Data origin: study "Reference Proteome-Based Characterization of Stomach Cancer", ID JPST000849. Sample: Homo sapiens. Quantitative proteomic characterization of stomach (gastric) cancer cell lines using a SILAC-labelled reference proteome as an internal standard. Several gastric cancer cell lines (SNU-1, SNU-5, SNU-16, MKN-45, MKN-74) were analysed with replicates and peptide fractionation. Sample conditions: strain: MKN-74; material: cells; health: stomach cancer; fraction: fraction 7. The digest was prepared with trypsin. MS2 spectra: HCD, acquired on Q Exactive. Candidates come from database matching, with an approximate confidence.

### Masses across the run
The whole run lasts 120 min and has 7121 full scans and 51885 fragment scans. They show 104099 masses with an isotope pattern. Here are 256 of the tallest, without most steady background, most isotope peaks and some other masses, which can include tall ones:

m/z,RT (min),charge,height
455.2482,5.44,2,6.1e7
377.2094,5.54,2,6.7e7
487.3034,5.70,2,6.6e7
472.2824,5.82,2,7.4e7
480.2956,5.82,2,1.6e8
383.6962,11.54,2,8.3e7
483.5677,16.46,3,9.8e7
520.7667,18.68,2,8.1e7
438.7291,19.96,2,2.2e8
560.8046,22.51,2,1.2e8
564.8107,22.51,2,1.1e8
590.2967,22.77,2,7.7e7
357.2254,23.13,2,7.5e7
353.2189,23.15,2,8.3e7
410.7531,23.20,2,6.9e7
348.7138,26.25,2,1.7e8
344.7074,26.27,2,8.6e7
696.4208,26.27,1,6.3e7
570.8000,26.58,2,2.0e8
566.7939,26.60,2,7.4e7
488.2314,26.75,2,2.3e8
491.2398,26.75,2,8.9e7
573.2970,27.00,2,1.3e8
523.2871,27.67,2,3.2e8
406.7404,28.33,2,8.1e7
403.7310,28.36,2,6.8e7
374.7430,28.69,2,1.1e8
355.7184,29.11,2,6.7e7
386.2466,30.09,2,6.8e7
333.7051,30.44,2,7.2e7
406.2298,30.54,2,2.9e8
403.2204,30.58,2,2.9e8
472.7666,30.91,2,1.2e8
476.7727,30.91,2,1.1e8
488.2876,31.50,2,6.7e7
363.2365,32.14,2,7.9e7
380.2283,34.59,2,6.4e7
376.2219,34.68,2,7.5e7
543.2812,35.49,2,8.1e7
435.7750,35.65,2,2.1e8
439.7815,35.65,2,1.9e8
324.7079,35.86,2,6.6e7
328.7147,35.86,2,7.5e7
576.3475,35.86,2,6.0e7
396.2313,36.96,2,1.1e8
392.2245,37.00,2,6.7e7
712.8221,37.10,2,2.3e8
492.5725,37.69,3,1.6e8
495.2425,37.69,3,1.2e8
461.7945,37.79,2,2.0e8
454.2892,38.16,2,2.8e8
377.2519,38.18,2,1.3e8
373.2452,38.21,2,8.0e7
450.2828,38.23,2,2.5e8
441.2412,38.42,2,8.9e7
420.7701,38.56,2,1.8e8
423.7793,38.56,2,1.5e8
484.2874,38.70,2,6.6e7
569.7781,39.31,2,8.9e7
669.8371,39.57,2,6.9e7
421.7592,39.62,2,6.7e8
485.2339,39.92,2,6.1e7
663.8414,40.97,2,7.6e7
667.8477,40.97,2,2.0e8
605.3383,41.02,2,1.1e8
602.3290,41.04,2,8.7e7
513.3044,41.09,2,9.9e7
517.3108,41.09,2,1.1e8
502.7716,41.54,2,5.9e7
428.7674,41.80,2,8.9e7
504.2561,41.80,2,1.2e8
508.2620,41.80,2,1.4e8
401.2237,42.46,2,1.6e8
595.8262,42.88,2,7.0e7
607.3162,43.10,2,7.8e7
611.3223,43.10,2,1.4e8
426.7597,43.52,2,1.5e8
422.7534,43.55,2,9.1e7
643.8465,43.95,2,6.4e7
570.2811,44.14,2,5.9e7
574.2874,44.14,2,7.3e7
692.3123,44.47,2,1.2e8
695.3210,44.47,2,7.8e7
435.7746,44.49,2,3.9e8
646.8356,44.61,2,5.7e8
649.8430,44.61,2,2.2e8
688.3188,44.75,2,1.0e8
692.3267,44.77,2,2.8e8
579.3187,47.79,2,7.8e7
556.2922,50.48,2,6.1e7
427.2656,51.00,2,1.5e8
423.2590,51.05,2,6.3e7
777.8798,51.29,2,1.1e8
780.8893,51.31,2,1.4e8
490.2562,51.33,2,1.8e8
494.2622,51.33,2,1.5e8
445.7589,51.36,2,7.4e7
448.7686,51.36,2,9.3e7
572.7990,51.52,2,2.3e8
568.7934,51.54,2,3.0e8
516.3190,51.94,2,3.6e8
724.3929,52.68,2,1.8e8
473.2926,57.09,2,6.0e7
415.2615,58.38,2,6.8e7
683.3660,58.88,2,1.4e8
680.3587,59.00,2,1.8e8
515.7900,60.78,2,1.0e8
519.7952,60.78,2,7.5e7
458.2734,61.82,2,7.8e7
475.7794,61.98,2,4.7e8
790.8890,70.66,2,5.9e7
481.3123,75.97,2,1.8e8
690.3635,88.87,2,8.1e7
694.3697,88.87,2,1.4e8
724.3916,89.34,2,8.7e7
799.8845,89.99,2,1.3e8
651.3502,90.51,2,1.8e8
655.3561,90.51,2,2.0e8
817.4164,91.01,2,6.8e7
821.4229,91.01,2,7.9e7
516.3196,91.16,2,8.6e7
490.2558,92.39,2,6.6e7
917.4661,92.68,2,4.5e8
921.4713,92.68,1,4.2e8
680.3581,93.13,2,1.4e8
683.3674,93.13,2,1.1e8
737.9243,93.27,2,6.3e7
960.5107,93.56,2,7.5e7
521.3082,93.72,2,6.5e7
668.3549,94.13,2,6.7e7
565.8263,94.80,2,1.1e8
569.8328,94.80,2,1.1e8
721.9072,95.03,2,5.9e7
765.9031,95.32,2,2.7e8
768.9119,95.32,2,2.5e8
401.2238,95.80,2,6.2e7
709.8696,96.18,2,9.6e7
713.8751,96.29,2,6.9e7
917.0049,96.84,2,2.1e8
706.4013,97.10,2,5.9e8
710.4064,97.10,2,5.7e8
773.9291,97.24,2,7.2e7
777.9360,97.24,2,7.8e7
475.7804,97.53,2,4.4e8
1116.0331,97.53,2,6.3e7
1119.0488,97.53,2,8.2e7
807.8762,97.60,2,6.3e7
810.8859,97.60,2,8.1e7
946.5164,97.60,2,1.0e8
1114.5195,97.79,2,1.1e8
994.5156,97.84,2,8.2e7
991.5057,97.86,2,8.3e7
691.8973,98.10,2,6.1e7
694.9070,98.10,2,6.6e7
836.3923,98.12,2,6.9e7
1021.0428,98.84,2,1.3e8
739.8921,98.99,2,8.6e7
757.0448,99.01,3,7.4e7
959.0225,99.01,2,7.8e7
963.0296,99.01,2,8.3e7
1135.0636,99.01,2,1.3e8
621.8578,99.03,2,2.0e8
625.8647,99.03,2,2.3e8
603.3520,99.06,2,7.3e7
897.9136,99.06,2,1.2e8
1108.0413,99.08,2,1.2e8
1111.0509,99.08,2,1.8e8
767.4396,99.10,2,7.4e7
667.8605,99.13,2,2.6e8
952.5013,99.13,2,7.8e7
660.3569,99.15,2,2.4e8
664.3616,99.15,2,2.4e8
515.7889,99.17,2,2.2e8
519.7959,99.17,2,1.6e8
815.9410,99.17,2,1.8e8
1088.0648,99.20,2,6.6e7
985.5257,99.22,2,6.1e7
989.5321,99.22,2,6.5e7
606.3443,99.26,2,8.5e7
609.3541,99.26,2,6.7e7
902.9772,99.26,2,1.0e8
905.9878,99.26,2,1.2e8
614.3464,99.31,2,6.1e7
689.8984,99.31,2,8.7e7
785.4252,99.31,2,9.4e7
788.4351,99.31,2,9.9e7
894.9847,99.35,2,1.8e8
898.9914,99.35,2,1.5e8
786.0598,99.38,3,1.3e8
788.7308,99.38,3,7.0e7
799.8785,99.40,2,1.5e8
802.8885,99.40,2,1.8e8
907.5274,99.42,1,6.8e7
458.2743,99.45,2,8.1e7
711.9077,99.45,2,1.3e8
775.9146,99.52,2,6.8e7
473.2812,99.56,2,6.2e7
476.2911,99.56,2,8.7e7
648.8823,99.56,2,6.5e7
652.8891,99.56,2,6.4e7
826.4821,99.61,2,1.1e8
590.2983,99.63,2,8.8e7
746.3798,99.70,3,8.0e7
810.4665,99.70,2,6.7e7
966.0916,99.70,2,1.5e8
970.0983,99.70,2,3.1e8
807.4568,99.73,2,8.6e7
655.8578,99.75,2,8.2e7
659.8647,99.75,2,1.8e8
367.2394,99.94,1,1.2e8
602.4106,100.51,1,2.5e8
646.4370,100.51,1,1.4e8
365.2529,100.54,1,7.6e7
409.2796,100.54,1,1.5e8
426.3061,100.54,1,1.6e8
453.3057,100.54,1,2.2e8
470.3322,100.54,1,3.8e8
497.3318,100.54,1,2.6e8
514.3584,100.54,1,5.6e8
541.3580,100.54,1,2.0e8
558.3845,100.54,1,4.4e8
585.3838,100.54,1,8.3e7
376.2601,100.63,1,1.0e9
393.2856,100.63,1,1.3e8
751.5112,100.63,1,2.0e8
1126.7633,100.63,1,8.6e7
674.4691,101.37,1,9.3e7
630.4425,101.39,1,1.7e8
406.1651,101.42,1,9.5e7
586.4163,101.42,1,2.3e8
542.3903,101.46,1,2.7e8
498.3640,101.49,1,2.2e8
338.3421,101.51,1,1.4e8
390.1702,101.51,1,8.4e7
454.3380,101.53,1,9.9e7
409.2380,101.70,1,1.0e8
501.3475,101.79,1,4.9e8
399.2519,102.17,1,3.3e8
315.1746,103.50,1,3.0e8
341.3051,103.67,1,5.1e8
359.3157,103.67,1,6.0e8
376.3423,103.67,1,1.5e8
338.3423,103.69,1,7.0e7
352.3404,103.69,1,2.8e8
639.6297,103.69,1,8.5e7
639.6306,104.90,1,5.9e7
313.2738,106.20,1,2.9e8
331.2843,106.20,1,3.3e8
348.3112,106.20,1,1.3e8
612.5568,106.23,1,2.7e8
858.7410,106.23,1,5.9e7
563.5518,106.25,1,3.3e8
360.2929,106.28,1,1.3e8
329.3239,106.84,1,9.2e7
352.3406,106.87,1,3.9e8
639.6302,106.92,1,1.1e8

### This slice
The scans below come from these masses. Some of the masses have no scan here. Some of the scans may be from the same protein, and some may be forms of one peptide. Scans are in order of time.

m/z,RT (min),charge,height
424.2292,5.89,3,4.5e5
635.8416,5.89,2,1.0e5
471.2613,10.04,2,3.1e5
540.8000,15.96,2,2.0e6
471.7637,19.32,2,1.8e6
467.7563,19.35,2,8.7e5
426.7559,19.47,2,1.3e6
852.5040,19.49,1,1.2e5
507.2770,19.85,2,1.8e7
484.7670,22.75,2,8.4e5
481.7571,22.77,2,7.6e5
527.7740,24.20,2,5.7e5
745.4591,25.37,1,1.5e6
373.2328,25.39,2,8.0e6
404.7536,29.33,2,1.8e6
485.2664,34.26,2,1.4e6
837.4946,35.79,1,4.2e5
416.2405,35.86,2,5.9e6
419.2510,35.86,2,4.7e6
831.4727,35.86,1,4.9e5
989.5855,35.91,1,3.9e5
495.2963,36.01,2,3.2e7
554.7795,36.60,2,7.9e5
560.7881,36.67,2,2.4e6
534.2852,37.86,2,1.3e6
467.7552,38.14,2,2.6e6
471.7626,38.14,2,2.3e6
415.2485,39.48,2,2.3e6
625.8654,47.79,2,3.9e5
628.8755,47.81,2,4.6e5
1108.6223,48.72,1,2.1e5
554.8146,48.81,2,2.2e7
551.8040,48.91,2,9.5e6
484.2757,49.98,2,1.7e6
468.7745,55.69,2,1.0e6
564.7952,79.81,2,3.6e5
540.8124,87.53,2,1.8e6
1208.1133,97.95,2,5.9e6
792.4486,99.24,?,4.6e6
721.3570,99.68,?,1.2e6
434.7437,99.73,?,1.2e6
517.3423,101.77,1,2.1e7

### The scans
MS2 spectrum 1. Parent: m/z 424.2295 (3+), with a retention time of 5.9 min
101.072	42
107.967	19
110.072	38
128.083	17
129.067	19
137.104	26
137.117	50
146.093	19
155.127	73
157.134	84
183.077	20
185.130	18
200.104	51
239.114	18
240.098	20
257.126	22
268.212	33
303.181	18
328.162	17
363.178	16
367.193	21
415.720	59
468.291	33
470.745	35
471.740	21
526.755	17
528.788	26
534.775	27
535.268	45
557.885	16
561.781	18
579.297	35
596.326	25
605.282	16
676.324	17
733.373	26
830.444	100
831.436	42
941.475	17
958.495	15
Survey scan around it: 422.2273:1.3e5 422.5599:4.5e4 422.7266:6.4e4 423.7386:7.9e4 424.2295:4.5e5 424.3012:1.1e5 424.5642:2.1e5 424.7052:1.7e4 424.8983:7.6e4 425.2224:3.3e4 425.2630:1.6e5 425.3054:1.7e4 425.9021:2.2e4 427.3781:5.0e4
Sequence: LAQQPHQNQAK(+8)
Reliability: very strong
Other possibilities: none
From: Condensin complex subunit 3 (NCAPG, Q9BPX3)
Annotation:
101.072  imm Q
110.072  imm H
137.117  y1-H2O
155.127  y1
157.134  a2
185.130  b2
200.104  internal-AQ
257.126  internal-QQ
328.162  internal-AQQ
363.178  internal-QPH
367.193  y6^2
415.720  y7^2
535.268  y9-NH3^2
579.297  y10^2
596.326  y5
605.282  internal-PHQNQ
733.373  y6
830.444  y7
941.475  y8-NH3
958.495  y8

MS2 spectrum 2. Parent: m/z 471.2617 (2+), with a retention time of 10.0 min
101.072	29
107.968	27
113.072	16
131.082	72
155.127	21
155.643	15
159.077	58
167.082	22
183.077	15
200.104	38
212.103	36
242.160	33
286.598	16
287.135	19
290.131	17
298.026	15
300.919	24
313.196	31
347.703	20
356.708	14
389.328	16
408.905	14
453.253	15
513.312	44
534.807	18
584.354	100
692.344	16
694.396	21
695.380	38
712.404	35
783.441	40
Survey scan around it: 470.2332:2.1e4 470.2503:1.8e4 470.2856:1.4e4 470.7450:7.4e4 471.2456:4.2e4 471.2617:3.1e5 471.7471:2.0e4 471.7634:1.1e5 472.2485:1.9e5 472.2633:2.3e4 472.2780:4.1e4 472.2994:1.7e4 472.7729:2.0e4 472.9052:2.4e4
Sequence: ASAQASLASK(+8)
Reliability: very strong
Other possibilities: none
From: Pericentriolar material 1 protein (PCM1, Q15154)
Annotation:
101.072  imm Q
131.082  a2
155.127  y1
159.077  b2
200.104  internal-AQ
212.103  b3-H2O
242.160  y2
287.135  internal-SAQ
313.196  y3
347.703  y7-H2O^2
356.708  y7^2
513.312  y5
584.354  y6
694.396  y7-H2O
695.380  y7-NH3
712.404  y7
783.441  y8

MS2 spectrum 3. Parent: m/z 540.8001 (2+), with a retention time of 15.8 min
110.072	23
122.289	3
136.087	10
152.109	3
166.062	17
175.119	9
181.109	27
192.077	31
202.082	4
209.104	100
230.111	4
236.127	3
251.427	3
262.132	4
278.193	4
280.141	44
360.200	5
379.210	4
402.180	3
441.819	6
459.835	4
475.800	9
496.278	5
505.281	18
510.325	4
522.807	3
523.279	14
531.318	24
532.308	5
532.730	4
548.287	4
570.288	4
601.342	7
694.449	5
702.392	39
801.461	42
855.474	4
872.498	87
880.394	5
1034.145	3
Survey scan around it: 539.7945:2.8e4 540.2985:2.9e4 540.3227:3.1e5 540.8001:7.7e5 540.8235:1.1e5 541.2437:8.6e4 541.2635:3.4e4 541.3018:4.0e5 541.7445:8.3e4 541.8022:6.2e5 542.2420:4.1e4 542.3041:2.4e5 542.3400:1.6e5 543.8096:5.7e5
Sequence: AHAVTQLANR
Reliability: very strong
Other possibilities: none
From: T-complex protein 1 subunit beta (CCT2, P78371)
Annotation:
110.072  imm H
175.119  y1
181.109  a2
209.104  b2
262.132  b3-H2O
280.141  b3
360.200  y3
379.210  b4
496.278  y9-H2O^2
505.281  y9^2
601.342  y5
702.392  y6
801.461  y7
855.474  y8-NH3
872.498  y8

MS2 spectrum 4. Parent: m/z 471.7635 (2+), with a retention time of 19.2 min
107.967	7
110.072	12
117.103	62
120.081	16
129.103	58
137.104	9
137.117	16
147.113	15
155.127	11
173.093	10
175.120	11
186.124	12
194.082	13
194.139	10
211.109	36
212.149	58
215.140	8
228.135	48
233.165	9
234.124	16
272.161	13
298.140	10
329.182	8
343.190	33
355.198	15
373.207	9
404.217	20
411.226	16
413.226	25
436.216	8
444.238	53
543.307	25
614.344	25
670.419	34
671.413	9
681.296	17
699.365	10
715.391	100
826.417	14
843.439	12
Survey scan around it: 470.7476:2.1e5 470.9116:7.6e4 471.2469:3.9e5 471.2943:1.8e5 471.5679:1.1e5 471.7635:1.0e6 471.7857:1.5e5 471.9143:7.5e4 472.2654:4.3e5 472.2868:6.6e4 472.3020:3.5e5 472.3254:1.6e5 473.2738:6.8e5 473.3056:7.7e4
Sequence: VQTAVTMGK(+8)
Reliability: very strong
Other possibilities: none
From: Charged multivesicular body protein 1b (CHMP1B, Q7LBR1)
Annotation:
137.117  y1-H2O
155.127  y1
173.093  internal-TA
194.139  y2-H2O
211.109  b2-NH3
212.149  y2
228.135  b2
272.161  internal-TAV
329.182  b3
343.190  y3
373.207  internal-TAVT
413.226  y8-H2O^2
444.238  y4
543.307  y5
614.344  y6
715.391  y7
826.417  y8-NH3

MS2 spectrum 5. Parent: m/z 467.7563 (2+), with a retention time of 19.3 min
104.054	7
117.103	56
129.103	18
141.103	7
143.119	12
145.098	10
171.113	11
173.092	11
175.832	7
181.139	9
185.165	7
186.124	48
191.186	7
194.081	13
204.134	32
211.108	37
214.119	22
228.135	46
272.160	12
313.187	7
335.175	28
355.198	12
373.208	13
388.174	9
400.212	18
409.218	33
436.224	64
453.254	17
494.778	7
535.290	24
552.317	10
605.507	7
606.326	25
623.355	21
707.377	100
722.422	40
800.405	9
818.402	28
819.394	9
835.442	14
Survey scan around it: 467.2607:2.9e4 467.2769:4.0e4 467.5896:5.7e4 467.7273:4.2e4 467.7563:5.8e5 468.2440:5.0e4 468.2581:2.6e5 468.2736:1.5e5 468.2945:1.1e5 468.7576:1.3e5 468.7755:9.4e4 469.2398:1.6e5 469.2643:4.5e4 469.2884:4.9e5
Relative to scan 4, the neutral mass is about 8.01 Da lighter. Shared peaks include that scan's b2. Shifted by that mass: that scan's y2 to 204.134, y3 to 335.175, y4 to 436.224, y5 to 535.290, y6 to 606.326.
Sequence: VQTAVTMGK
Reliability: very strong
Other possibilities: none
From: Charged multivesicular body protein 1b (CHMP1B, Q7LBR1)
Annotation:
104.054  imm M
129.103  y1-H2O
143.119  internal-AV-CO
145.098  internal-TA-CO
171.113  internal-AV
173.092  internal-TA
186.124  y2-H2O
204.134  y2
211.108  b2-NH3
228.135  b2
272.160  internal-TAV
335.175  y3
373.208  internal-TAVT
400.212  b4
409.218  y8-H2O^2
436.224  y4
535.290  y5
606.326  y6
707.377  y7
818.402  y8-NH3
835.442  y8

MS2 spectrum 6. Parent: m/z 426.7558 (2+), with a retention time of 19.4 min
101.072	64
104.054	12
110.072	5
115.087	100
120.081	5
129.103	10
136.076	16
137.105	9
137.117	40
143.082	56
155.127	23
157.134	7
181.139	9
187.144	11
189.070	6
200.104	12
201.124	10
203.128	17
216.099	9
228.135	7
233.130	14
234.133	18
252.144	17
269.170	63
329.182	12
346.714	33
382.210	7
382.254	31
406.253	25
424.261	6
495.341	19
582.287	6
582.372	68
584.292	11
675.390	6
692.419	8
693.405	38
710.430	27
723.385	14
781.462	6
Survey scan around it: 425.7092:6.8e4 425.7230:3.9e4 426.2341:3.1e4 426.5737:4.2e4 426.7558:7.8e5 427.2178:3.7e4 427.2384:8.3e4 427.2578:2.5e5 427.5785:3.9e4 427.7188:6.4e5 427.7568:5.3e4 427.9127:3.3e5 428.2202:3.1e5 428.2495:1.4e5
Sequence: AAQSLLNK(+8)
Reliability: very strong
Other possibilities: none
From: ATP-dependent RNA helicase DDX19A (DDX19A, Q9NUU7) (or a close relative)
Annotation:
101.072  imm Q
115.087  a2
137.117  y1-H2O
143.082  b2
155.127  y1
200.104  internal-AQ
201.124  internal-SL
216.099  internal-QS
228.135  internal-LN
252.144  y2-NH3
269.170  y2
329.182  internal-QSL
346.714  y6-H2O^2
382.254  y3
495.341  y4
582.372  y5
692.419  y6-H2O
693.405  y6-NH3
710.430  y6
781.462  y7

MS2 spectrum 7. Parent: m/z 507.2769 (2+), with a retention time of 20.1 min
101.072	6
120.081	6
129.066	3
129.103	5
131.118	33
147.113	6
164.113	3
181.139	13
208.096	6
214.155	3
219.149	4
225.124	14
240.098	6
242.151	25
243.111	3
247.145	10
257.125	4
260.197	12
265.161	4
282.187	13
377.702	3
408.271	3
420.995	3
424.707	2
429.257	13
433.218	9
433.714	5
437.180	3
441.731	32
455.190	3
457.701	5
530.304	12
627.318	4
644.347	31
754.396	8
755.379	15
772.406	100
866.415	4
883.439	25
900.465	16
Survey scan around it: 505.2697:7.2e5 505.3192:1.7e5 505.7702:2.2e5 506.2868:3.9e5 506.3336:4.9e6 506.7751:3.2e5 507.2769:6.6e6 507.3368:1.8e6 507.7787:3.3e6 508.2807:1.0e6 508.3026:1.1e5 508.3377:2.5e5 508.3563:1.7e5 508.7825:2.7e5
Sequence: IQQNTFTR(+6)
Reliability: very strong
Other possibilities: none
From: Filamin-B (FLNB, O75369) (or a close relative)
Annotation:
101.072  imm Q
120.081  imm F
164.113  y1-NH3
181.139  y1
214.155  a2
225.124  b2-NH3
242.151  b2
243.111  internal-QN
257.125  internal-QQ
265.161  y2-NH3
282.187  y2
377.702  y6-H2O^2
429.257  y3
441.731  y7-H2O^2
530.304  y4
627.318  y5-NH3
644.347  y5
754.396  y6-H2O
755.379  y6-NH3
772.406  y6
883.439  y7-NH3
900.465  y7

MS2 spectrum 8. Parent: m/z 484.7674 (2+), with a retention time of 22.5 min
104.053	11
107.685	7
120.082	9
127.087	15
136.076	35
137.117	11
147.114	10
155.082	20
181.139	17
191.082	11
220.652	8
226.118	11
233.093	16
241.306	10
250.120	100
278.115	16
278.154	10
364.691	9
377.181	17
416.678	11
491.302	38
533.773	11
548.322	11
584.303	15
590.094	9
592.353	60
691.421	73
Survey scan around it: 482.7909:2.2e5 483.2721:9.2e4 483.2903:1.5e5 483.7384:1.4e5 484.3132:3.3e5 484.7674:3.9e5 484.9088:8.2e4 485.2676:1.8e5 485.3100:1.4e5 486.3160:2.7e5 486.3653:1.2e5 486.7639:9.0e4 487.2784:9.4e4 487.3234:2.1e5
Sequence: NYVTPVNR(+6)
Reliability: very strong
Other possibilities: none
From: Growth factor receptor-bound protein 2 (GRB2, P62993)
Annotation:
136.076  imm Y
181.139  y1
250.120  a2
278.115  b2
278.154  y2-NH3
377.181  b3
491.302  y4
592.353  y5
691.421  y6

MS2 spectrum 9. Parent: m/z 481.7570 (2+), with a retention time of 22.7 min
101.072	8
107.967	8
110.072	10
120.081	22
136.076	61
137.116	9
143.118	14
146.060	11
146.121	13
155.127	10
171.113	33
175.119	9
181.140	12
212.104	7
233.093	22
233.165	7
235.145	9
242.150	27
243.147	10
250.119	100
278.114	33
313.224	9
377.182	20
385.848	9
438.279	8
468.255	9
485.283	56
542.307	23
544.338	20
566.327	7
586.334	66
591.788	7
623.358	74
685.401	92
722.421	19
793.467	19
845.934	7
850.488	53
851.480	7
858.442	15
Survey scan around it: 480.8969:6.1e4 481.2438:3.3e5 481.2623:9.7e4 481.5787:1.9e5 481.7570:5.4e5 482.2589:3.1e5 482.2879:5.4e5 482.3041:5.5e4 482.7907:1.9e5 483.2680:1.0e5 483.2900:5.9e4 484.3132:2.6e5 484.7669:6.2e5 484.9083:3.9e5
Compared with scan 8, this peptide measures about 6.02 Da lighter. The peaks in common include that scan's b2 and b3. Moved by the same mass: that scan's y1 to 175.119, y4 to 485.283, y5 to 586.334, y6 to 685.401.
Sequence: NYVTPVNR
Reliability: strong
Other possibilities: none
From: Growth factor receptor-bound protein 2 (GRB2, P62993)
Annotation:
136.076  imm Y
175.119  y1
243.147  y4^2
250.119  a2
278.114  b2
377.182  b3
468.255  y4-NH3
485.283  y4
586.334  y5
685.401  y6

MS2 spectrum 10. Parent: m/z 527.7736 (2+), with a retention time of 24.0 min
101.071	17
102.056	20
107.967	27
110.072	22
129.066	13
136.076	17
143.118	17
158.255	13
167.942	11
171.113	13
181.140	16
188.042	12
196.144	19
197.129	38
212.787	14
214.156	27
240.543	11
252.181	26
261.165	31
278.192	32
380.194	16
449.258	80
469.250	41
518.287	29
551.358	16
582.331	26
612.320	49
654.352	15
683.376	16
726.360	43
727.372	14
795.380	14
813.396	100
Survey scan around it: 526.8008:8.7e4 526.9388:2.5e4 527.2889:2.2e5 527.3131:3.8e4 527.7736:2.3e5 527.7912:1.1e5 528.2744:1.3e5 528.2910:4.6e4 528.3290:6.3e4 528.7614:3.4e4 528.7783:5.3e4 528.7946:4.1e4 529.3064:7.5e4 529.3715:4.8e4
Sequence: AGLSNYGNPR(+6)
Reliability: very strong
Other possibilities: none
From: Glucose-6-phosphate exchanger SLC37A4 (SLC37A4, O43826)
Annotation:
101.071  a2
129.066  b2
136.076  imm Y
143.118  internal-GL-CO
171.113  internal-GL
181.140  y1
214.156  a3
261.165  y2-NH3
278.192  y2
449.258  y4
612.320  y5
726.360  y6
795.380  y7-H2O
813.396  y7

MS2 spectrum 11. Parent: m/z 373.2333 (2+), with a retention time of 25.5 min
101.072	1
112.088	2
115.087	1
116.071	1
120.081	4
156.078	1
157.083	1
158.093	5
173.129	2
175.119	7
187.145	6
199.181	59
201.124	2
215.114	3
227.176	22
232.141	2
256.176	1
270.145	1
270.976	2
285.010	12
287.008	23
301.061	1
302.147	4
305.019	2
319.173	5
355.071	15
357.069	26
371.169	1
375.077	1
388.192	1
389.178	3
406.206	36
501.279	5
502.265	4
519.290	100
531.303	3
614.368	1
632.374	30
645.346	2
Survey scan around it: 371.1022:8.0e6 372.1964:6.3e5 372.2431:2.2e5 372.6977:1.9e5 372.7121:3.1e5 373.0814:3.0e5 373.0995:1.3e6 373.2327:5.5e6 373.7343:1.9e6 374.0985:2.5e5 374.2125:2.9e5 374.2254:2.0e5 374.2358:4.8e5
Sequence: ILLSSGR
Reliability: strong
Other possibilities: none
From: T-complex protein 1 subunit beta (CCT2, P78371) (or a close relative)
Annotation:
112.088  imm R-NH3
158.093  y1-NH3
173.129  internal-LS-CO
175.119  y1
199.181  a2
201.124  internal-LS
215.114  y2-NH3
227.176  b2
232.141  y2
302.147  y3-NH3
319.173  y3
388.192  y4-H2O
389.178  y4-NH3
406.206  y4
501.279  y5-H2O
502.265  y5-NH3
519.290  y5
614.368  y6-H2O
632.374  y6

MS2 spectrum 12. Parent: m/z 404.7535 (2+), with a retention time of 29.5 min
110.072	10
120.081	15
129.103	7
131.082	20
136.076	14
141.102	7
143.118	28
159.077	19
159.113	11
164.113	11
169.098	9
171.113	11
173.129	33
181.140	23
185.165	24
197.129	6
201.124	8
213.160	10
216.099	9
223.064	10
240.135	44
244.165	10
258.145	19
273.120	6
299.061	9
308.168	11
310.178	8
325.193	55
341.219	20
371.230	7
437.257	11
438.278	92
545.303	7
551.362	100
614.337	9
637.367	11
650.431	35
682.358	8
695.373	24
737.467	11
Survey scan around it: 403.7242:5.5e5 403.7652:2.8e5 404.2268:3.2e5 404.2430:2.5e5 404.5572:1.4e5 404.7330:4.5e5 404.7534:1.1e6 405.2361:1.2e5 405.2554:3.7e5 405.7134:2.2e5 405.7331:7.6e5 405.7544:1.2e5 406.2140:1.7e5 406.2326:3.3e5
Sequence: ASVLLGSR(+6)
Reliability: very strong
Other possibilities: none
From: Nuclear pore complex protein Nup93 (NUP93, Q8N1F7)
Annotation:
131.082  a2
143.118  internal-LG-CO
159.077  b2
164.113  y1-NH3
171.113  internal-LG
181.140  y1
185.165  internal-VL-CO
213.160  internal-VL
240.135  b3-H2O
258.145  b3
308.168  y3-NH3
325.193  y3
371.230  b4
438.278  y4
551.362  y5
650.431  y6
737.467  y7

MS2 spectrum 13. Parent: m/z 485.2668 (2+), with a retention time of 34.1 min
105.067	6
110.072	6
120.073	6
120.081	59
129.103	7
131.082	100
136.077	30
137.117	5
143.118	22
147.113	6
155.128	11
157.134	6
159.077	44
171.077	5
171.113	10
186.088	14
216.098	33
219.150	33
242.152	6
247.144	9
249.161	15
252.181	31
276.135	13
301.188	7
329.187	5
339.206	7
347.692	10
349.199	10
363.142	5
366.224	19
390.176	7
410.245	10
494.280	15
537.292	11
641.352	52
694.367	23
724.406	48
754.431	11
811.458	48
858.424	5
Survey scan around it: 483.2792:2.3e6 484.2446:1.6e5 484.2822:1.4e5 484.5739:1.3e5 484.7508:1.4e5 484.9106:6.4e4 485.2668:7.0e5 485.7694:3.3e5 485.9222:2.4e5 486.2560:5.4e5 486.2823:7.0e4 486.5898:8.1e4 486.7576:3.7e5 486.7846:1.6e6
Sequence: SAGLFQNPK(+8)
Reliability: very strong
Other possibilities: none
From: Copper chaperone for superoxide dismutase (CCS, O14618)
Annotation:
120.081  imm F
131.082  a2
137.117  y1-H2O
143.118  internal-GL-CO
155.128  y1
159.077  b2
171.113  internal-GL
216.098  b3
242.152  internal-AGL
252.181  y2
276.135  internal-FQ
349.199  y3-NH3
366.224  y3
390.176  internal-FQN
494.280  y4
641.352  y5
754.431  y6
811.458  y7

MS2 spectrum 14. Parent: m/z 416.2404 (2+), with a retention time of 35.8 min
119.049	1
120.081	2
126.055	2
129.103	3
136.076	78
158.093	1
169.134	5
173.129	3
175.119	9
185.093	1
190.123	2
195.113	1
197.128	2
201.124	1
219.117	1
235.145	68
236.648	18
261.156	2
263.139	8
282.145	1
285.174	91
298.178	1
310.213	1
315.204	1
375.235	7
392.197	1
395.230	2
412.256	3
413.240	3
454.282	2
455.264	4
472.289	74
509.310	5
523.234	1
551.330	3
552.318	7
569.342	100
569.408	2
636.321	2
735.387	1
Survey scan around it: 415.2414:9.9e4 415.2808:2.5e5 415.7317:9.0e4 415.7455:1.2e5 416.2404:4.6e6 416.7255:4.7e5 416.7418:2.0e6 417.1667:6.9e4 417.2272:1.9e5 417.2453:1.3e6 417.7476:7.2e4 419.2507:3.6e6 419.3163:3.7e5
Sequence: YVPPSLR
Reliability: strong
Other possibilities: YVPPSIR [very weak]
From: Eukaryotic translation initiation factor 3 subunit G (EIF3G, O75821) (or a close relative)
Annotation for the first candidate:
136.076  imm Y
158.093  y1-NH3
169.134  internal-VP-CO
173.129  internal-SL-CO
175.119  y1
185.093  internal-PS
195.113  internal-PP
197.128  internal-VP
201.124  internal-SL
235.145  a2
236.648  y4^2
263.139  b2
282.145  internal-PPS
285.174  y5^2
298.178  internal-PSL
375.235  y3
395.230  internal-PPSL
454.282  y4-H2O
455.264  y4-NH3
472.289  y4
551.330  y5-H2O
552.318  y5-NH3
569.342  y5

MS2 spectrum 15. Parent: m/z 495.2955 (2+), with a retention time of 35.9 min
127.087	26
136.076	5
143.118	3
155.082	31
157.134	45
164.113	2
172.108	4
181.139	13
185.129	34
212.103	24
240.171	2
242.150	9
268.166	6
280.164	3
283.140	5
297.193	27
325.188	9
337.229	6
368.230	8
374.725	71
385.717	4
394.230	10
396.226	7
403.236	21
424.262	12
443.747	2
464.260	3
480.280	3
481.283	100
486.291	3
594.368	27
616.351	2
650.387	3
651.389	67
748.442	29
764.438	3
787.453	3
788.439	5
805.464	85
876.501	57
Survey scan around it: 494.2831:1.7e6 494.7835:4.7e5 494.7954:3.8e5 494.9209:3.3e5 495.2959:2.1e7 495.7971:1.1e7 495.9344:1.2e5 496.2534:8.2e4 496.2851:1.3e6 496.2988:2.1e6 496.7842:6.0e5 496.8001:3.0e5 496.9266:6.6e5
Sequence: IAGPGLGSGVR(+6)
Reliability: very strong
Other possibilities: none
From: Filamin-B (FLNB, O75369)
Annotation:
127.087  internal-GP-CO
155.082  internal-GP
157.134  a2
164.113  y1-NH3
181.139  y1
185.129  b2
212.103  internal-GPG
242.150  b3
268.166  internal-PGL
283.140  internal-AGPG
325.188  internal-GPGL
337.229  y3
368.230  a5
374.725  y8^2
394.230  y9-H2O^2
396.226  b5
403.236  y9^2
424.262  y4
464.260  y5-NH3
481.283  y5
486.291  precursor-H2O^2
594.368  y6
651.389  y7
748.442  y8
787.453  y9-H2O
788.439  y9-NH3
805.464  y9
876.501  y10

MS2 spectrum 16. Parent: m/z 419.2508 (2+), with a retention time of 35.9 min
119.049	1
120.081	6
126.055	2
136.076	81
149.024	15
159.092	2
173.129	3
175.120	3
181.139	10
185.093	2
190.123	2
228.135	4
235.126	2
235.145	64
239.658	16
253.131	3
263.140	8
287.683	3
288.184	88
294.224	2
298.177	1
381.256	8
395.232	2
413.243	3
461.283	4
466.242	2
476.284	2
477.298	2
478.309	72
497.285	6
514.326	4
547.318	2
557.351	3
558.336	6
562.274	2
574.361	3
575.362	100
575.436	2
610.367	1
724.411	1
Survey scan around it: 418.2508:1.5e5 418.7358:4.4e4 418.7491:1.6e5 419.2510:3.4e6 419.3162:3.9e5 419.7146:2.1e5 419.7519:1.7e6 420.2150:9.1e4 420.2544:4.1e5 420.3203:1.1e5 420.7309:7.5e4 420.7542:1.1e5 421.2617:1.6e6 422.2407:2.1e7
Compared with scan 14, this peptide measures about 6.02 Da heavier. The peaks in common include that scan's b2. Moved by the same mass, divided by the ion's charge: scan 14's y1 to 181.139, y3 to 381.256, y4 to 478.309, y4^2 to 239.658, y5 to 575.362.
Sequence: YVPPSLR(+6)
Reliability: strong
Other possibilities: YVPPSIR(+6) [very weak]
From: Eukaryotic translation initiation factor 3 subunit G (EIF3G, O75821) (or a close relative)
Annotation for the first candidate:
136.076  imm Y
181.139  y1
185.093  internal-PS
235.145  a2
239.658  y4^2
263.140  b2
288.184  y5^2
294.224  y2
298.177  internal-PSL
381.256  y3
395.232  internal-PPSL
461.283  y4-NH3
478.309  y4
557.351  y5-H2O
558.336  y5-NH3
575.362  y5

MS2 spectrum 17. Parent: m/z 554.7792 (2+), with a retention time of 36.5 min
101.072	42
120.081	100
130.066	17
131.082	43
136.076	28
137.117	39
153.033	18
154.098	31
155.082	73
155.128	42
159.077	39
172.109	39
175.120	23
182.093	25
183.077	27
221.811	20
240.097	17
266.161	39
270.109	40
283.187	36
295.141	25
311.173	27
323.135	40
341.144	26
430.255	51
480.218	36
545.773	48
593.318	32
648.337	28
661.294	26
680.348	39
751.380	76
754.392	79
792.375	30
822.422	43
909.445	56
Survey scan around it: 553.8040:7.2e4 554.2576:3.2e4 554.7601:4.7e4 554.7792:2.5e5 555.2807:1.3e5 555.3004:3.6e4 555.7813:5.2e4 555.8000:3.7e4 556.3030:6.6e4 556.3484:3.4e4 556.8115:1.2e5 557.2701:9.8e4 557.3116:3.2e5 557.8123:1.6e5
Sequence: QASAASYFQK(+8)
Reliability: very strong
Other possibilities: none
From: WD repeat and HMG-box DNA-binding protein 1 (WDHD1, O75717)
Annotation:
101.072  a1
120.081  imm F
131.082  internal-AS-CO
136.076  imm Y
137.117  y1-H2O
155.128  y1
159.077  internal-AS
172.109  a2
182.093  b2-H2O
183.077  b2-NH3
266.161  y2-NH3
270.109  b3-NH3
283.187  y2
341.144  b4-NH3
430.255  y3
545.773  precursor-H2O^2
593.318  y4
661.294  b7-H2O
680.348  y5
751.380  y6
822.422  y7
909.445  y8

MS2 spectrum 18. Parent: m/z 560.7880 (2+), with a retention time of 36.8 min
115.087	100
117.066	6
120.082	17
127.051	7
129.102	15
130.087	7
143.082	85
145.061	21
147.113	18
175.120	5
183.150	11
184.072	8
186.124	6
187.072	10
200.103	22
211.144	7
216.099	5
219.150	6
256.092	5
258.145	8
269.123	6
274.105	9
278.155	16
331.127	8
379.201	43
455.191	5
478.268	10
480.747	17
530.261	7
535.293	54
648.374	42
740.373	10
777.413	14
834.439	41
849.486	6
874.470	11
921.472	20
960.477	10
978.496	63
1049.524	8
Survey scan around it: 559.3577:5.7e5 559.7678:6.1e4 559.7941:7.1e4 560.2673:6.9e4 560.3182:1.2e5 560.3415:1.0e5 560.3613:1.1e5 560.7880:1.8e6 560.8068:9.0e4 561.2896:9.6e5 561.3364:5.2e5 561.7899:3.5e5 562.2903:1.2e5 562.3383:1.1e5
Sequence: AAGSGELGVTMK
Reliability: very strong
Other possibilities: none
From: Filamin-B (FLNB, O75369)
Annotation:
115.087  a2
117.066  internal-GS-CO
127.051  internal-GS-H2O
129.102  y1-H2O
130.087  y1-NH3
143.082  b2
145.061  internal-GS
147.113  y1
187.072  internal-GE
200.103  b3
216.099  internal-AGS
256.092  internal-SGE-H2O
258.145  internal-GVT
269.123  b4-H2O
274.105  internal-SGE
278.155  y2
331.127  internal-GSGE
379.201  y3
455.191  b6-H2O
478.268  y4
480.747  y10-H2O^2
535.293  y5
648.374  y6
777.413  y7
834.439  y8
921.472  y9
960.477  y10-H2O
978.496  y10
1049.524  y11

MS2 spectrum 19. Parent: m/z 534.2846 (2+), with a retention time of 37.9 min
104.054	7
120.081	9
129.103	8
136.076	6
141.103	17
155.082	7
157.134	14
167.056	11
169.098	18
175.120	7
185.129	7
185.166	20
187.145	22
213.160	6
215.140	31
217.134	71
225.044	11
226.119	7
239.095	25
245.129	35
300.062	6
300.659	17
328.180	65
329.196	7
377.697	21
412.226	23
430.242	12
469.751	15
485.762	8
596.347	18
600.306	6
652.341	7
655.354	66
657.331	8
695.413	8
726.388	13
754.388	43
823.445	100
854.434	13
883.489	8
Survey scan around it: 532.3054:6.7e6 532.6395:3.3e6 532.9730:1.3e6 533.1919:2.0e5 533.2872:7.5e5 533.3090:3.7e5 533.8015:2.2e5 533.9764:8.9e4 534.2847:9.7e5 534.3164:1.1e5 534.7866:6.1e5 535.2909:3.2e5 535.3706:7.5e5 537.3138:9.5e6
Sequence: PFPAPQTPGR
Reliability: very strong
Other possibilities: none
From: Disintegrin and metalloproteinase domain-containing protein 17 (ADAM17, P78536)
Annotation:
120.081  imm F
141.103  internal-PA-CO
155.082  internal-PG
169.098  internal-PA
175.120  y1
217.134  a2
226.119  internal-PQ
245.129  b2
328.180  y6^2
329.196  y3
412.226  y8^2
430.242  y4
485.762  y9^2
655.354  y6
726.388  y7
823.445  y8

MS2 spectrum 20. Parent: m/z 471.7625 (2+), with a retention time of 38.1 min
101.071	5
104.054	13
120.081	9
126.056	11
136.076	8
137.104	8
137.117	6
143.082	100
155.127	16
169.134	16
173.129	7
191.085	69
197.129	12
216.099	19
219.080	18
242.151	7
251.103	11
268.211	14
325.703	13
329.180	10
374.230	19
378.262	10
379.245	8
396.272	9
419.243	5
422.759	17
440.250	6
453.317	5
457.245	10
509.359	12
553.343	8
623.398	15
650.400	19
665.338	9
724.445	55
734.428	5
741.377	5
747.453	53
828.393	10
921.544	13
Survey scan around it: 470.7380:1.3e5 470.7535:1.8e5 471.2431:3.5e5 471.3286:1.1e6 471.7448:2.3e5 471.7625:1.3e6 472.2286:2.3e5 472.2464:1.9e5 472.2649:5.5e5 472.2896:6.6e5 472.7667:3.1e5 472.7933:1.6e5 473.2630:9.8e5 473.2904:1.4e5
Sequence: SMTNLQIK(+8)
Reliability: very strong
Other possibilities: none
From: ATP-dependent RNA helicase DDX19A (DDX19A, Q9NUU7)
Annotation:
101.071  imm Q
104.054  imm M
137.117  y1-H2O
155.127  y1
191.085  a2
219.080  b2
268.211  y2
329.180  internal-TNL
378.262  y3-H2O
379.245  y3-NH3
396.272  y3
419.243  y7-H2O^2
457.245  internal-TNLQ
509.359  y4
623.398  y5
724.445  y6

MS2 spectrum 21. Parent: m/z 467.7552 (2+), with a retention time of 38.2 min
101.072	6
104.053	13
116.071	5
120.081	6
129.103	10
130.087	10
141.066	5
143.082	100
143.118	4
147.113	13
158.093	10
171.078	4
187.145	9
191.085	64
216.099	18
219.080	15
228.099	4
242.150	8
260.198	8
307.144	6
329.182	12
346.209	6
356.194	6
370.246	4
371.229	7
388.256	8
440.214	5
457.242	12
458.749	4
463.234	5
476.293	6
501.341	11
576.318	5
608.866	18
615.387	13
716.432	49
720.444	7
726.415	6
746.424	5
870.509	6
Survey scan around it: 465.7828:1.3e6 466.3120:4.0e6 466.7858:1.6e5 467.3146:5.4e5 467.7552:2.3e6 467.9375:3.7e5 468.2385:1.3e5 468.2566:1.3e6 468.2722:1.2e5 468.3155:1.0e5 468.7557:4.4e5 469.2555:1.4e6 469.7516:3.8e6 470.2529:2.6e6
Relative to scan 20, the neutral mass is about 8.01 Da lighter. Shared peaks include that scan's b2. Moved by the same mass: scan 20's y1 to 147.113, y2 to 260.198, y3 to 388.256, y4 to 501.341, y5 to 615.387.
Sequence: SMTNLQIK
Reliability: very strong
Other possibilities: none
From: ATP-dependent RNA helicase DDX19A (DDX19A, Q9NUU7)
Annotation:
101.072  imm Q
104.053  imm M
129.103  y1-H2O
130.087  y1-NH3
147.113  y1
191.085  a2
216.099  internal-TN
219.080  b2
242.150  internal-LQ
260.198  y2
329.182  internal-TNL
356.194  internal-NLQ
370.246  y3-H2O
371.229  y3-NH3
388.256  y3
457.242  internal-TNLQ
458.749  precursor-H2O^2
501.341  y4
615.387  y5
716.432  y6

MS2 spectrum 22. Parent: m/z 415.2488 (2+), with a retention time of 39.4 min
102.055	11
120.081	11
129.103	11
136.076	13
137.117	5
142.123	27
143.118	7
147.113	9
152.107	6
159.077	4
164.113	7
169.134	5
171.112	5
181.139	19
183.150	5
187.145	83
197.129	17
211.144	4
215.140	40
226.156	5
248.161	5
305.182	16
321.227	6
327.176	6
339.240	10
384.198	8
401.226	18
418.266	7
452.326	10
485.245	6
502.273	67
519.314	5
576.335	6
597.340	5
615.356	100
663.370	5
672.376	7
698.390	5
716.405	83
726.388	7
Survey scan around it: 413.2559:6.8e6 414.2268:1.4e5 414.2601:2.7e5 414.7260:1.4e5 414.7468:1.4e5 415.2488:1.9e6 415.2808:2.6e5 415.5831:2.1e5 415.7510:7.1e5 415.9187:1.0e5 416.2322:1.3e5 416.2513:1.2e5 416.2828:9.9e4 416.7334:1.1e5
Sequence: ITITGYR(+6)
Reliability: very strong
Other possibilities: none
From: BOS complex subunit NOMO1 (NOMO1, Q15155) (or a close relative)
Annotation:
136.076  imm Y
159.077  internal-TG
164.113  y1-NH3
181.139  y1
187.145  a2
197.129  b2-H2O
215.140  b2
327.176  y2-NH3
384.198  y3-NH3
401.226  y3
485.245  y4-NH3
502.273  y4
615.356  y5
698.390  y6-H2O
716.405  y6

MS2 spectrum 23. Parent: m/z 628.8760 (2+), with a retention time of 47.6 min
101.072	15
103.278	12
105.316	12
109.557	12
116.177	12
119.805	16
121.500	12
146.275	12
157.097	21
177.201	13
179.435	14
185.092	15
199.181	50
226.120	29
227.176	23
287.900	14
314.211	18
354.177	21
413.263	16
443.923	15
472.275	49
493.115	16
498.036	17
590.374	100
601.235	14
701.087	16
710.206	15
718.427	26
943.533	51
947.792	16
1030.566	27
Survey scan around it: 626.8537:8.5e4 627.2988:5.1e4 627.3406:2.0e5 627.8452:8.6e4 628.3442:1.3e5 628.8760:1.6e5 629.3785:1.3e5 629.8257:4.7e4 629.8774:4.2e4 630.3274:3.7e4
Sequence: LLSPQQPALQR(+6)
Reliability: moderate
Other possibilities: none
From: Myocyte-specific enhancer factor 2D (MEF2D, Q14814), if the peptide is right
Annotation:
101.072  imm Q
157.097  internal-SP-CO
185.092  internal-SP
199.181  a2
226.120  internal-PQ
227.176  b2
314.211  b3
354.177  internal-PQQ
472.275  y8^2
590.374  y5
718.427  y6
943.533  y8
1030.566  y9

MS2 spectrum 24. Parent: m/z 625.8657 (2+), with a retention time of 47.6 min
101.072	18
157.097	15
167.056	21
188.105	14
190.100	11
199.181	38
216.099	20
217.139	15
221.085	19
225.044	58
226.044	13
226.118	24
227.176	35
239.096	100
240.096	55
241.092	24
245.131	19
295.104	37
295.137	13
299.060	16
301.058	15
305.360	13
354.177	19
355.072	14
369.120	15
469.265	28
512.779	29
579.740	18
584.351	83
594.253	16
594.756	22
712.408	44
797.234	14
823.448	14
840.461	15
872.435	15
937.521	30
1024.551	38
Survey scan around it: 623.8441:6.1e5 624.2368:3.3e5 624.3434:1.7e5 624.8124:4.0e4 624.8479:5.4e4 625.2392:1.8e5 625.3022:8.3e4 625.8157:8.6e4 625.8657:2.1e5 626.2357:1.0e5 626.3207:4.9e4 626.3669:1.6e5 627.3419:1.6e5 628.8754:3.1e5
Sequence: LLSPQQPALQR
Reliability: very strong
Other possibilities: none
From: Myocyte-specific enhancer factor 2D (MEF2D, Q14814)
Annotation:
101.072  imm Q
199.181  a2
227.176  b2
354.177  internal-PQQ
469.265  y8^2
512.779  y9^2
584.351  y5
712.408  y6
823.448  y7-NH3
840.461  y7
937.521  y8
1024.551  y9

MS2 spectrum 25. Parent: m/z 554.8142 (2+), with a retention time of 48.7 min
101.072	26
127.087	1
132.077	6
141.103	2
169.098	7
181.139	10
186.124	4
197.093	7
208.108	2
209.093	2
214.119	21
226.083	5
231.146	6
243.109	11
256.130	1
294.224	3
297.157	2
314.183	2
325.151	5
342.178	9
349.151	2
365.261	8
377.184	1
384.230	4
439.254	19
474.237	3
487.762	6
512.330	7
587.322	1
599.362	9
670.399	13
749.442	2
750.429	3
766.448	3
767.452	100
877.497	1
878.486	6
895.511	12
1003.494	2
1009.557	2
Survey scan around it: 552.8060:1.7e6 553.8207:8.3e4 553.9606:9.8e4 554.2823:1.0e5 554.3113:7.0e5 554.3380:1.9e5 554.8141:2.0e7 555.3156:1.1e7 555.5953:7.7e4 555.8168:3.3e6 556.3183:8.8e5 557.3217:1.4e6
Sequence: VNQPASFAIR(+6)
Reliability: very strong
Other possibilities: none
From: Filamin-B (FLNB, O75369)
Annotation:
101.072  imm Q
141.103  internal-PA-CO
169.098  internal-PA
181.139  y1
186.124  a2
197.093  b2-NH3
214.119  b2
243.109  internal-NQ
256.130  internal-PAS
294.224  y2
297.157  internal-QPA
314.183  a3
325.151  b3-NH3
342.178  b3
365.261  y3
377.184  internal-ASFA
384.230  y7^2
439.254  y8-H2O^2
474.237  internal-PASFA
512.330  y4
587.322  internal-PASFAI
599.362  y5
670.399  y6
749.442  y7-H2O
750.429  y7-NH3
767.452  y7
877.497  y8-H2O
878.486  y8-NH3
895.511  y8
1009.557  y9

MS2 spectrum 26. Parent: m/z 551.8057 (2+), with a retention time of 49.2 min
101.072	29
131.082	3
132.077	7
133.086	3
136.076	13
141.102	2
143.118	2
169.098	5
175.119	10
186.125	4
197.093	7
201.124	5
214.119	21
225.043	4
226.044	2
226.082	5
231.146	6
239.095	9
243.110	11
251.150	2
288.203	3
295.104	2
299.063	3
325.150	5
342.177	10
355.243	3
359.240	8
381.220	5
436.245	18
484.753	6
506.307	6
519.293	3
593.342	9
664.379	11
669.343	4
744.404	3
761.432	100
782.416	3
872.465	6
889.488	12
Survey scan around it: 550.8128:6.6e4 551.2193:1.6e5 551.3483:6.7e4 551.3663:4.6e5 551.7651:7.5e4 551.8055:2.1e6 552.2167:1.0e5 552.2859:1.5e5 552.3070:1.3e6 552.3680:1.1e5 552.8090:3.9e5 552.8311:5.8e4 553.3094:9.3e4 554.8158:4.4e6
Relative to scan 25, the neutral mass is about 6.02 Da lighter. Recurring here: scan 25's b2 and b3. Moved by the same mass: scan 25's y1 to 175.119, y2 to 288.203, y3 to 359.240, y4 to 506.307, y5 to 593.342.
Sequence: VNQPASFAIR
Reliability: very strong
Other possibilities: none
From: Filamin-B (FLNB, O75369)
Annotation:
101.072  imm Q
141.102  internal-PA-CO
169.098  internal-PA
175.119  y1
186.125  a2
197.093  b2-NH3
214.119  b2
243.110  internal-NQ
288.203  y2
325.150  b3-NH3
342.177  b3
359.240  y3
381.220  y7^2
436.245  y8-H2O^2
506.307  y4
593.342  y5
664.379  y6
744.404  y7-NH3
761.432  y7
872.465  y8-NH3
889.488  y8

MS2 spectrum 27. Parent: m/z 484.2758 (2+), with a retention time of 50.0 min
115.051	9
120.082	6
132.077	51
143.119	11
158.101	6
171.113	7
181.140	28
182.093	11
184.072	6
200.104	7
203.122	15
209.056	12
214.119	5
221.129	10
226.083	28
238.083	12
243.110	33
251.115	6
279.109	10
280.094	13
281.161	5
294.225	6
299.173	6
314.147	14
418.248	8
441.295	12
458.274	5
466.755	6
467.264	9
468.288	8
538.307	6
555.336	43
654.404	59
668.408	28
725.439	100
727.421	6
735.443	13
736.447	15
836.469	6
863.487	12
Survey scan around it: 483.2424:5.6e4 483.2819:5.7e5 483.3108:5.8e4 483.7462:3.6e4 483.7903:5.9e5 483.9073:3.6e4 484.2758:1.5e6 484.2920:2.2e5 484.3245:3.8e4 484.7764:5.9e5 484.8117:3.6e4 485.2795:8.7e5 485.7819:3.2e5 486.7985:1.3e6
Sequence: NQAVNFLR(+6)
Reliability: very strong
Other possibilities: none
From: Charged multivesicular body protein 1b (CHMP1B, Q7LBR1)
Annotation:
120.082  imm F
143.119  internal-AV-CO
171.113  internal-AV
181.140  y1
200.104  internal-QA
214.119  internal-VN
226.083  b2-NH3
243.110  b2
294.225  y2
299.173  internal-QAV
314.147  b3
441.295  y3
538.307  y4-NH3
555.336  y4
654.404  y5
725.439  y6
836.469  y7-NH3

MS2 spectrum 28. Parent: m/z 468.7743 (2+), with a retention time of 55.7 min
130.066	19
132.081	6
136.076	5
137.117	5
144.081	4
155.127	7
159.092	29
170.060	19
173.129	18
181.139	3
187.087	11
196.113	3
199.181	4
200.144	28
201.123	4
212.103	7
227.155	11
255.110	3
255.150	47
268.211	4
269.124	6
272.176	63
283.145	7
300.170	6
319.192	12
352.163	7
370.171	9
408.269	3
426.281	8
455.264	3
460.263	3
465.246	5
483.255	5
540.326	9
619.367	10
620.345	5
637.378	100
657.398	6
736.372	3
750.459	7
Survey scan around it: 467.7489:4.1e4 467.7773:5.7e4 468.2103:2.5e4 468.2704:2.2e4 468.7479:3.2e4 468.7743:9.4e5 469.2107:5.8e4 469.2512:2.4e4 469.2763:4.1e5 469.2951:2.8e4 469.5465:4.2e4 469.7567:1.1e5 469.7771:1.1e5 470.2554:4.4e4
Sequence: WLPNGTLK(+8)
Reliability: very strong
Other possibilities: none
From: Long-chain-fatty-acid--CoA ligase 1 (ACSL1, P33121) (or a close relative)
Annotation:
137.117  y1-H2O
155.127  y1
159.092  imm W
212.103  internal-PN
268.211  y2
269.124  internal-PNG
272.176  a2
300.170  b2
319.192  y6^2
370.171  internal-PNGT
408.269  y4-H2O
426.281  y4
460.263  precursor-NH3^2
483.255  internal-PNGTL
540.326  y5
619.367  y6-H2O
620.345  y6-NH3
637.378  y6
750.459  y7

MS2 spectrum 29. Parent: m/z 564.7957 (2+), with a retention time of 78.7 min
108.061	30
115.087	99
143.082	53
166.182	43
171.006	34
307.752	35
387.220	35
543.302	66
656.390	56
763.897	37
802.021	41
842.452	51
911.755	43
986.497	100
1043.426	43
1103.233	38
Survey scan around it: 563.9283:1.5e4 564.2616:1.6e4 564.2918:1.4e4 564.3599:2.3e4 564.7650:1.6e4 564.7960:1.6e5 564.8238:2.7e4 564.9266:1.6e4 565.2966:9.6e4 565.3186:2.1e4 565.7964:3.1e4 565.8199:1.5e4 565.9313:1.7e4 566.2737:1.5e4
Relative to scan 18, this peptide measures about 8.02 Da heavier. Shared peaks include that scan's b2. Moved by the same mass: that scan's y3 to 387.220, y5 to 543.302, y6 to 656.390, y8 to 842.452, y10 to 986.497.
Sequence: AAGSGELGVTMK(+8)
Reliability: strong
Other possibilities: none
From: Filamin-B (FLNB, O75369)
Annotation:
115.087  a2
143.082  b2
387.220  y3
543.302  y5
656.390  y6
842.452  y8
986.497  y10

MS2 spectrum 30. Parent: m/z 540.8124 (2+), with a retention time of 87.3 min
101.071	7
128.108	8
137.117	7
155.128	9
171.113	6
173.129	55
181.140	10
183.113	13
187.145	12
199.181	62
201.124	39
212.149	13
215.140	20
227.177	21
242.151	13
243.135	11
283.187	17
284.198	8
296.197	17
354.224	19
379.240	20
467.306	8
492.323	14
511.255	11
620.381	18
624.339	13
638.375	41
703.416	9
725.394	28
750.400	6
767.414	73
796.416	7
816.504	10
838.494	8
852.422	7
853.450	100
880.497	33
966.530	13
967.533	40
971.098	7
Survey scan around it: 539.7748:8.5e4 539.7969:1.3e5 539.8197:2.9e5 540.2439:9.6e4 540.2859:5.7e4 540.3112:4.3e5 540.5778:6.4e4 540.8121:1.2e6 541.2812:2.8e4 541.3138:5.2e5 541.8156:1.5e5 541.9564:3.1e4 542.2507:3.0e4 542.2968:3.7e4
Sequence: ISIEGNIAAGK(+8)
Reliability: very strong
Other possibilities: none
From: Deoxycytidine kinase (DCK, P27707)
Annotation:
137.117  y1-H2O
155.128  y1
173.129  a2
183.113  b2-H2O
201.124  b2
212.149  y2
215.140  internal-IE-CO
243.135  internal-IE
283.187  y3
296.197  b3-H2O
354.224  y4
467.306  y5
638.375  y7
767.414  y8
880.497  y9
967.533  y10

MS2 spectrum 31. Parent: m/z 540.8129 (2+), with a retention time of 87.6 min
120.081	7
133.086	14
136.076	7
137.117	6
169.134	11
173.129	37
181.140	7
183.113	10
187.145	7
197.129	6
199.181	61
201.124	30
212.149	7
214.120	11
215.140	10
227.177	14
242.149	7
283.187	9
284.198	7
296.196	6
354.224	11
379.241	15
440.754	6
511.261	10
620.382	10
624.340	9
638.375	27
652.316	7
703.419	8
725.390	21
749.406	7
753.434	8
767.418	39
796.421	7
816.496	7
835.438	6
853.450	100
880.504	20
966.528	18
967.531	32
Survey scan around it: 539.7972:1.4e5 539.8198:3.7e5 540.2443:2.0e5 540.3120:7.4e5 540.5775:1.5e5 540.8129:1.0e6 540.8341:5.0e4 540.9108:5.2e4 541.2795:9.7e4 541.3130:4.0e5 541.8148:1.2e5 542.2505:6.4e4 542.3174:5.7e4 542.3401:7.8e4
The same precursor as scan 30 and at about the same time. Recurring here: that scan's b2, y2, y3, y4, y7, y8, y9 and y10.
Sequence: ISIEGNIAAGK(+8)
Reliability: very strong
Other possibilities: none
From: Deoxycytidine kinase (DCK, P27707)
Annotation:
137.117  y1-H2O
173.129  a2
183.113  b2-H2O
201.124  b2
212.149  y2
283.187  y3
296.196  b3-H2O
354.224  y4
440.754  y9^2
638.375  y7
749.406  y8-H2O
767.418  y8
880.504  y9
967.531  y10

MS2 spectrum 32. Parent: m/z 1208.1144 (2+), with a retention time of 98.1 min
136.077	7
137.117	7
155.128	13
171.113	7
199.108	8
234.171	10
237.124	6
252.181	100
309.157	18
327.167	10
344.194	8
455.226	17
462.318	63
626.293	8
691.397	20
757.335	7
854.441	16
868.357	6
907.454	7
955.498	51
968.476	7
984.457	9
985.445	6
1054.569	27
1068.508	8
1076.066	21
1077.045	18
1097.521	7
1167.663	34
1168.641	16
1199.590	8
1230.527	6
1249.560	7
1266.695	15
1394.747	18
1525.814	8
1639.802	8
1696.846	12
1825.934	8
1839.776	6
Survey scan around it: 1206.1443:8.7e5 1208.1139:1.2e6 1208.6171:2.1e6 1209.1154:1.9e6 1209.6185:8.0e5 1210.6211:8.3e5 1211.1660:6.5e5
Sequence: YTPTQQGNMQVLVTYGGDPIPK(+8)
Reliability: very strong
Other possibilities: none
From: Filamin-B (FLNB, O75369)
Annotation:
136.077  imm Y
137.117  y1-H2O
155.128  y1
171.113  internal-TP-CO
199.108  internal-TP
234.171  y2-H2O
237.124  a2
252.181  y2
309.157  internal-PTQ-H2O
327.167  internal-PTQ
455.226  internal-PTQQ
462.318  y4
626.293  internal-PTQQGN
691.397  y7
854.441  y8
955.498  y9
968.476  y18-NH3^2
1054.569  y10
1076.066  y20^2
1167.663  y11
1199.590  precursor-NH3^2
1266.695  y12
1525.814  y14

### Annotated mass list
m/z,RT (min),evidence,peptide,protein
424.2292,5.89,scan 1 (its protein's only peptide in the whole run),LAQQPHQNQAK(+8),NCAPG (rests on one peptide)
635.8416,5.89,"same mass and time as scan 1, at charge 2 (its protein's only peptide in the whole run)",LAQQPHQNQAK(+8),NCAPG (rests on one peptide)
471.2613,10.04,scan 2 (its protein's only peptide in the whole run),ASAQASLASK(+8),PCM1 (rests on one peptide)
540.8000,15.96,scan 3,AHAVTQLANR,CCT2
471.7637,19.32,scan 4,VQTAVTMGK(+8),CHMP1B
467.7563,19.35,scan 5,VQTAVTMGK,CHMP1B
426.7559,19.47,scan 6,AAQSLLNK(+8),DDX19A (or a close relative)
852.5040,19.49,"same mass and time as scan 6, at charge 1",AAQSLLNK(+8),DDX19A (or a close relative)
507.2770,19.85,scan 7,IQQNTFTR(+6),FLNB (or a close relative)
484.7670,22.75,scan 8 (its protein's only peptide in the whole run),NYVTPVNR(+6),GRB2 (rests on one peptide)
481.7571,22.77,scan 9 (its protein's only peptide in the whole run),NYVTPVNR,GRB2 (rests on one peptide)
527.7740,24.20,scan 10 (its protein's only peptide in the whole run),AGLSNYGNPR(+6),SLC37A4 (rests on one peptide)
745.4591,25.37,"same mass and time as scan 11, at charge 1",ILLSSGR,CCT2 (or a close relative)
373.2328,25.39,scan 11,ILLSSGR,CCT2 (or a close relative)
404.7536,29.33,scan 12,ASVLLGSR(+6),NUP93
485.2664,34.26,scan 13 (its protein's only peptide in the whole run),SAGLFQNPK(+8),CCS (rests on one peptide)
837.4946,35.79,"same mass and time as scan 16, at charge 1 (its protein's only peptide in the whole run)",YVPPSLR(+6),EIF3G (or a close relative) (rests on one peptide)
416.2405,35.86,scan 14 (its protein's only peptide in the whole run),YVPPSLR,EIF3G (or a close relative) (rests on one peptide)
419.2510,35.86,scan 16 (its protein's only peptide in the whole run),YVPPSLR(+6),EIF3G (or a close relative) (rests on one peptide)
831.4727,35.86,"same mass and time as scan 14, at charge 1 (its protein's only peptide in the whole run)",YVPPSLR,EIF3G (or a close relative) (rests on one peptide)
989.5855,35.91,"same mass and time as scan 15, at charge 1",IAGPGLGSGVR(+6),FLNB
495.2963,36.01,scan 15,IAGPGLGSGVR(+6),FLNB
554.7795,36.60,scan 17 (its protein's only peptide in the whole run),QASAASYFQK(+8),WDHD1 (rests on one peptide)
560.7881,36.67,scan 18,AAGSGELGVTMK,FLNB
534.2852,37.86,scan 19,PFPAPQTPGR,ADAM17
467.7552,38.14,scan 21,SMTNLQIK,DDX19A
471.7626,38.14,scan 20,SMTNLQIK(+8),DDX19A
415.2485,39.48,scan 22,ITITGYR(+6),NOMO1 (or a close relative)
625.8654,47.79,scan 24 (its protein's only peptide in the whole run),LLSPQQPALQR,MEF2D (rests on one peptide)
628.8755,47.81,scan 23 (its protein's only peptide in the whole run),LLSPQQPALQR(+6) (uncertain),"MEF2D, if the peptide is right (rests on one peptide)"
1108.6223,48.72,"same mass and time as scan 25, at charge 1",VNQPASFAIR(+6),FLNB
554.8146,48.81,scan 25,VNQPASFAIR(+6),FLNB
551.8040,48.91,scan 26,VNQPASFAIR,FLNB
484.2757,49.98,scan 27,NQAVNFLR(+6),CHMP1B
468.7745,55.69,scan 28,WLPNGTLK(+8),ACSL1 (or a close relative)
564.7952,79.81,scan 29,AAGSGELGVTMK(+8),FLNB
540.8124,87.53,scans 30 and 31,ISIEGNIAAGK(+8),DCK
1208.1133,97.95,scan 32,YTPTQQGNMQVLVTYGGDPIPK(+8),FLNB
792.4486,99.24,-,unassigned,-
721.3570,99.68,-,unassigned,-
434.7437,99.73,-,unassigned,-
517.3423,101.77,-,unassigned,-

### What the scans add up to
- Scans 3 and 11: 2 peptides of T-complex protein 1 subunit beta (CCT2, P78371). These scans cover residues 51-57 and 418-427 of its 535 residues. 1 of the peptides could also come from a close relative.
- Scans 4, 5 and 27: 2 peptides of Charged multivesicular body protein 1b (CHMP1B, Q7LBR1). These scans cover residues 60-67 and 79-87 of its 199 residues.
- Scans 6, 20 and 21: 2 peptides of ATP-dependent RNA helicase DDX19A (DDX19A, Q9NUU7). These scans cover residues 19-26 and 56-63 of its 478 residues. 1 of the peptides could also come from a close relative.
- Scans 7, 15, 18, 25, 26, 29 and 32: 5 peptides of Filamin-B (FLNB, O75369). These scans cover residues 17-24, 481-492, 910-931, 1426-1436 and 2302-2311 of its 2602 residues. 1 of the peptides could also come from a close relative.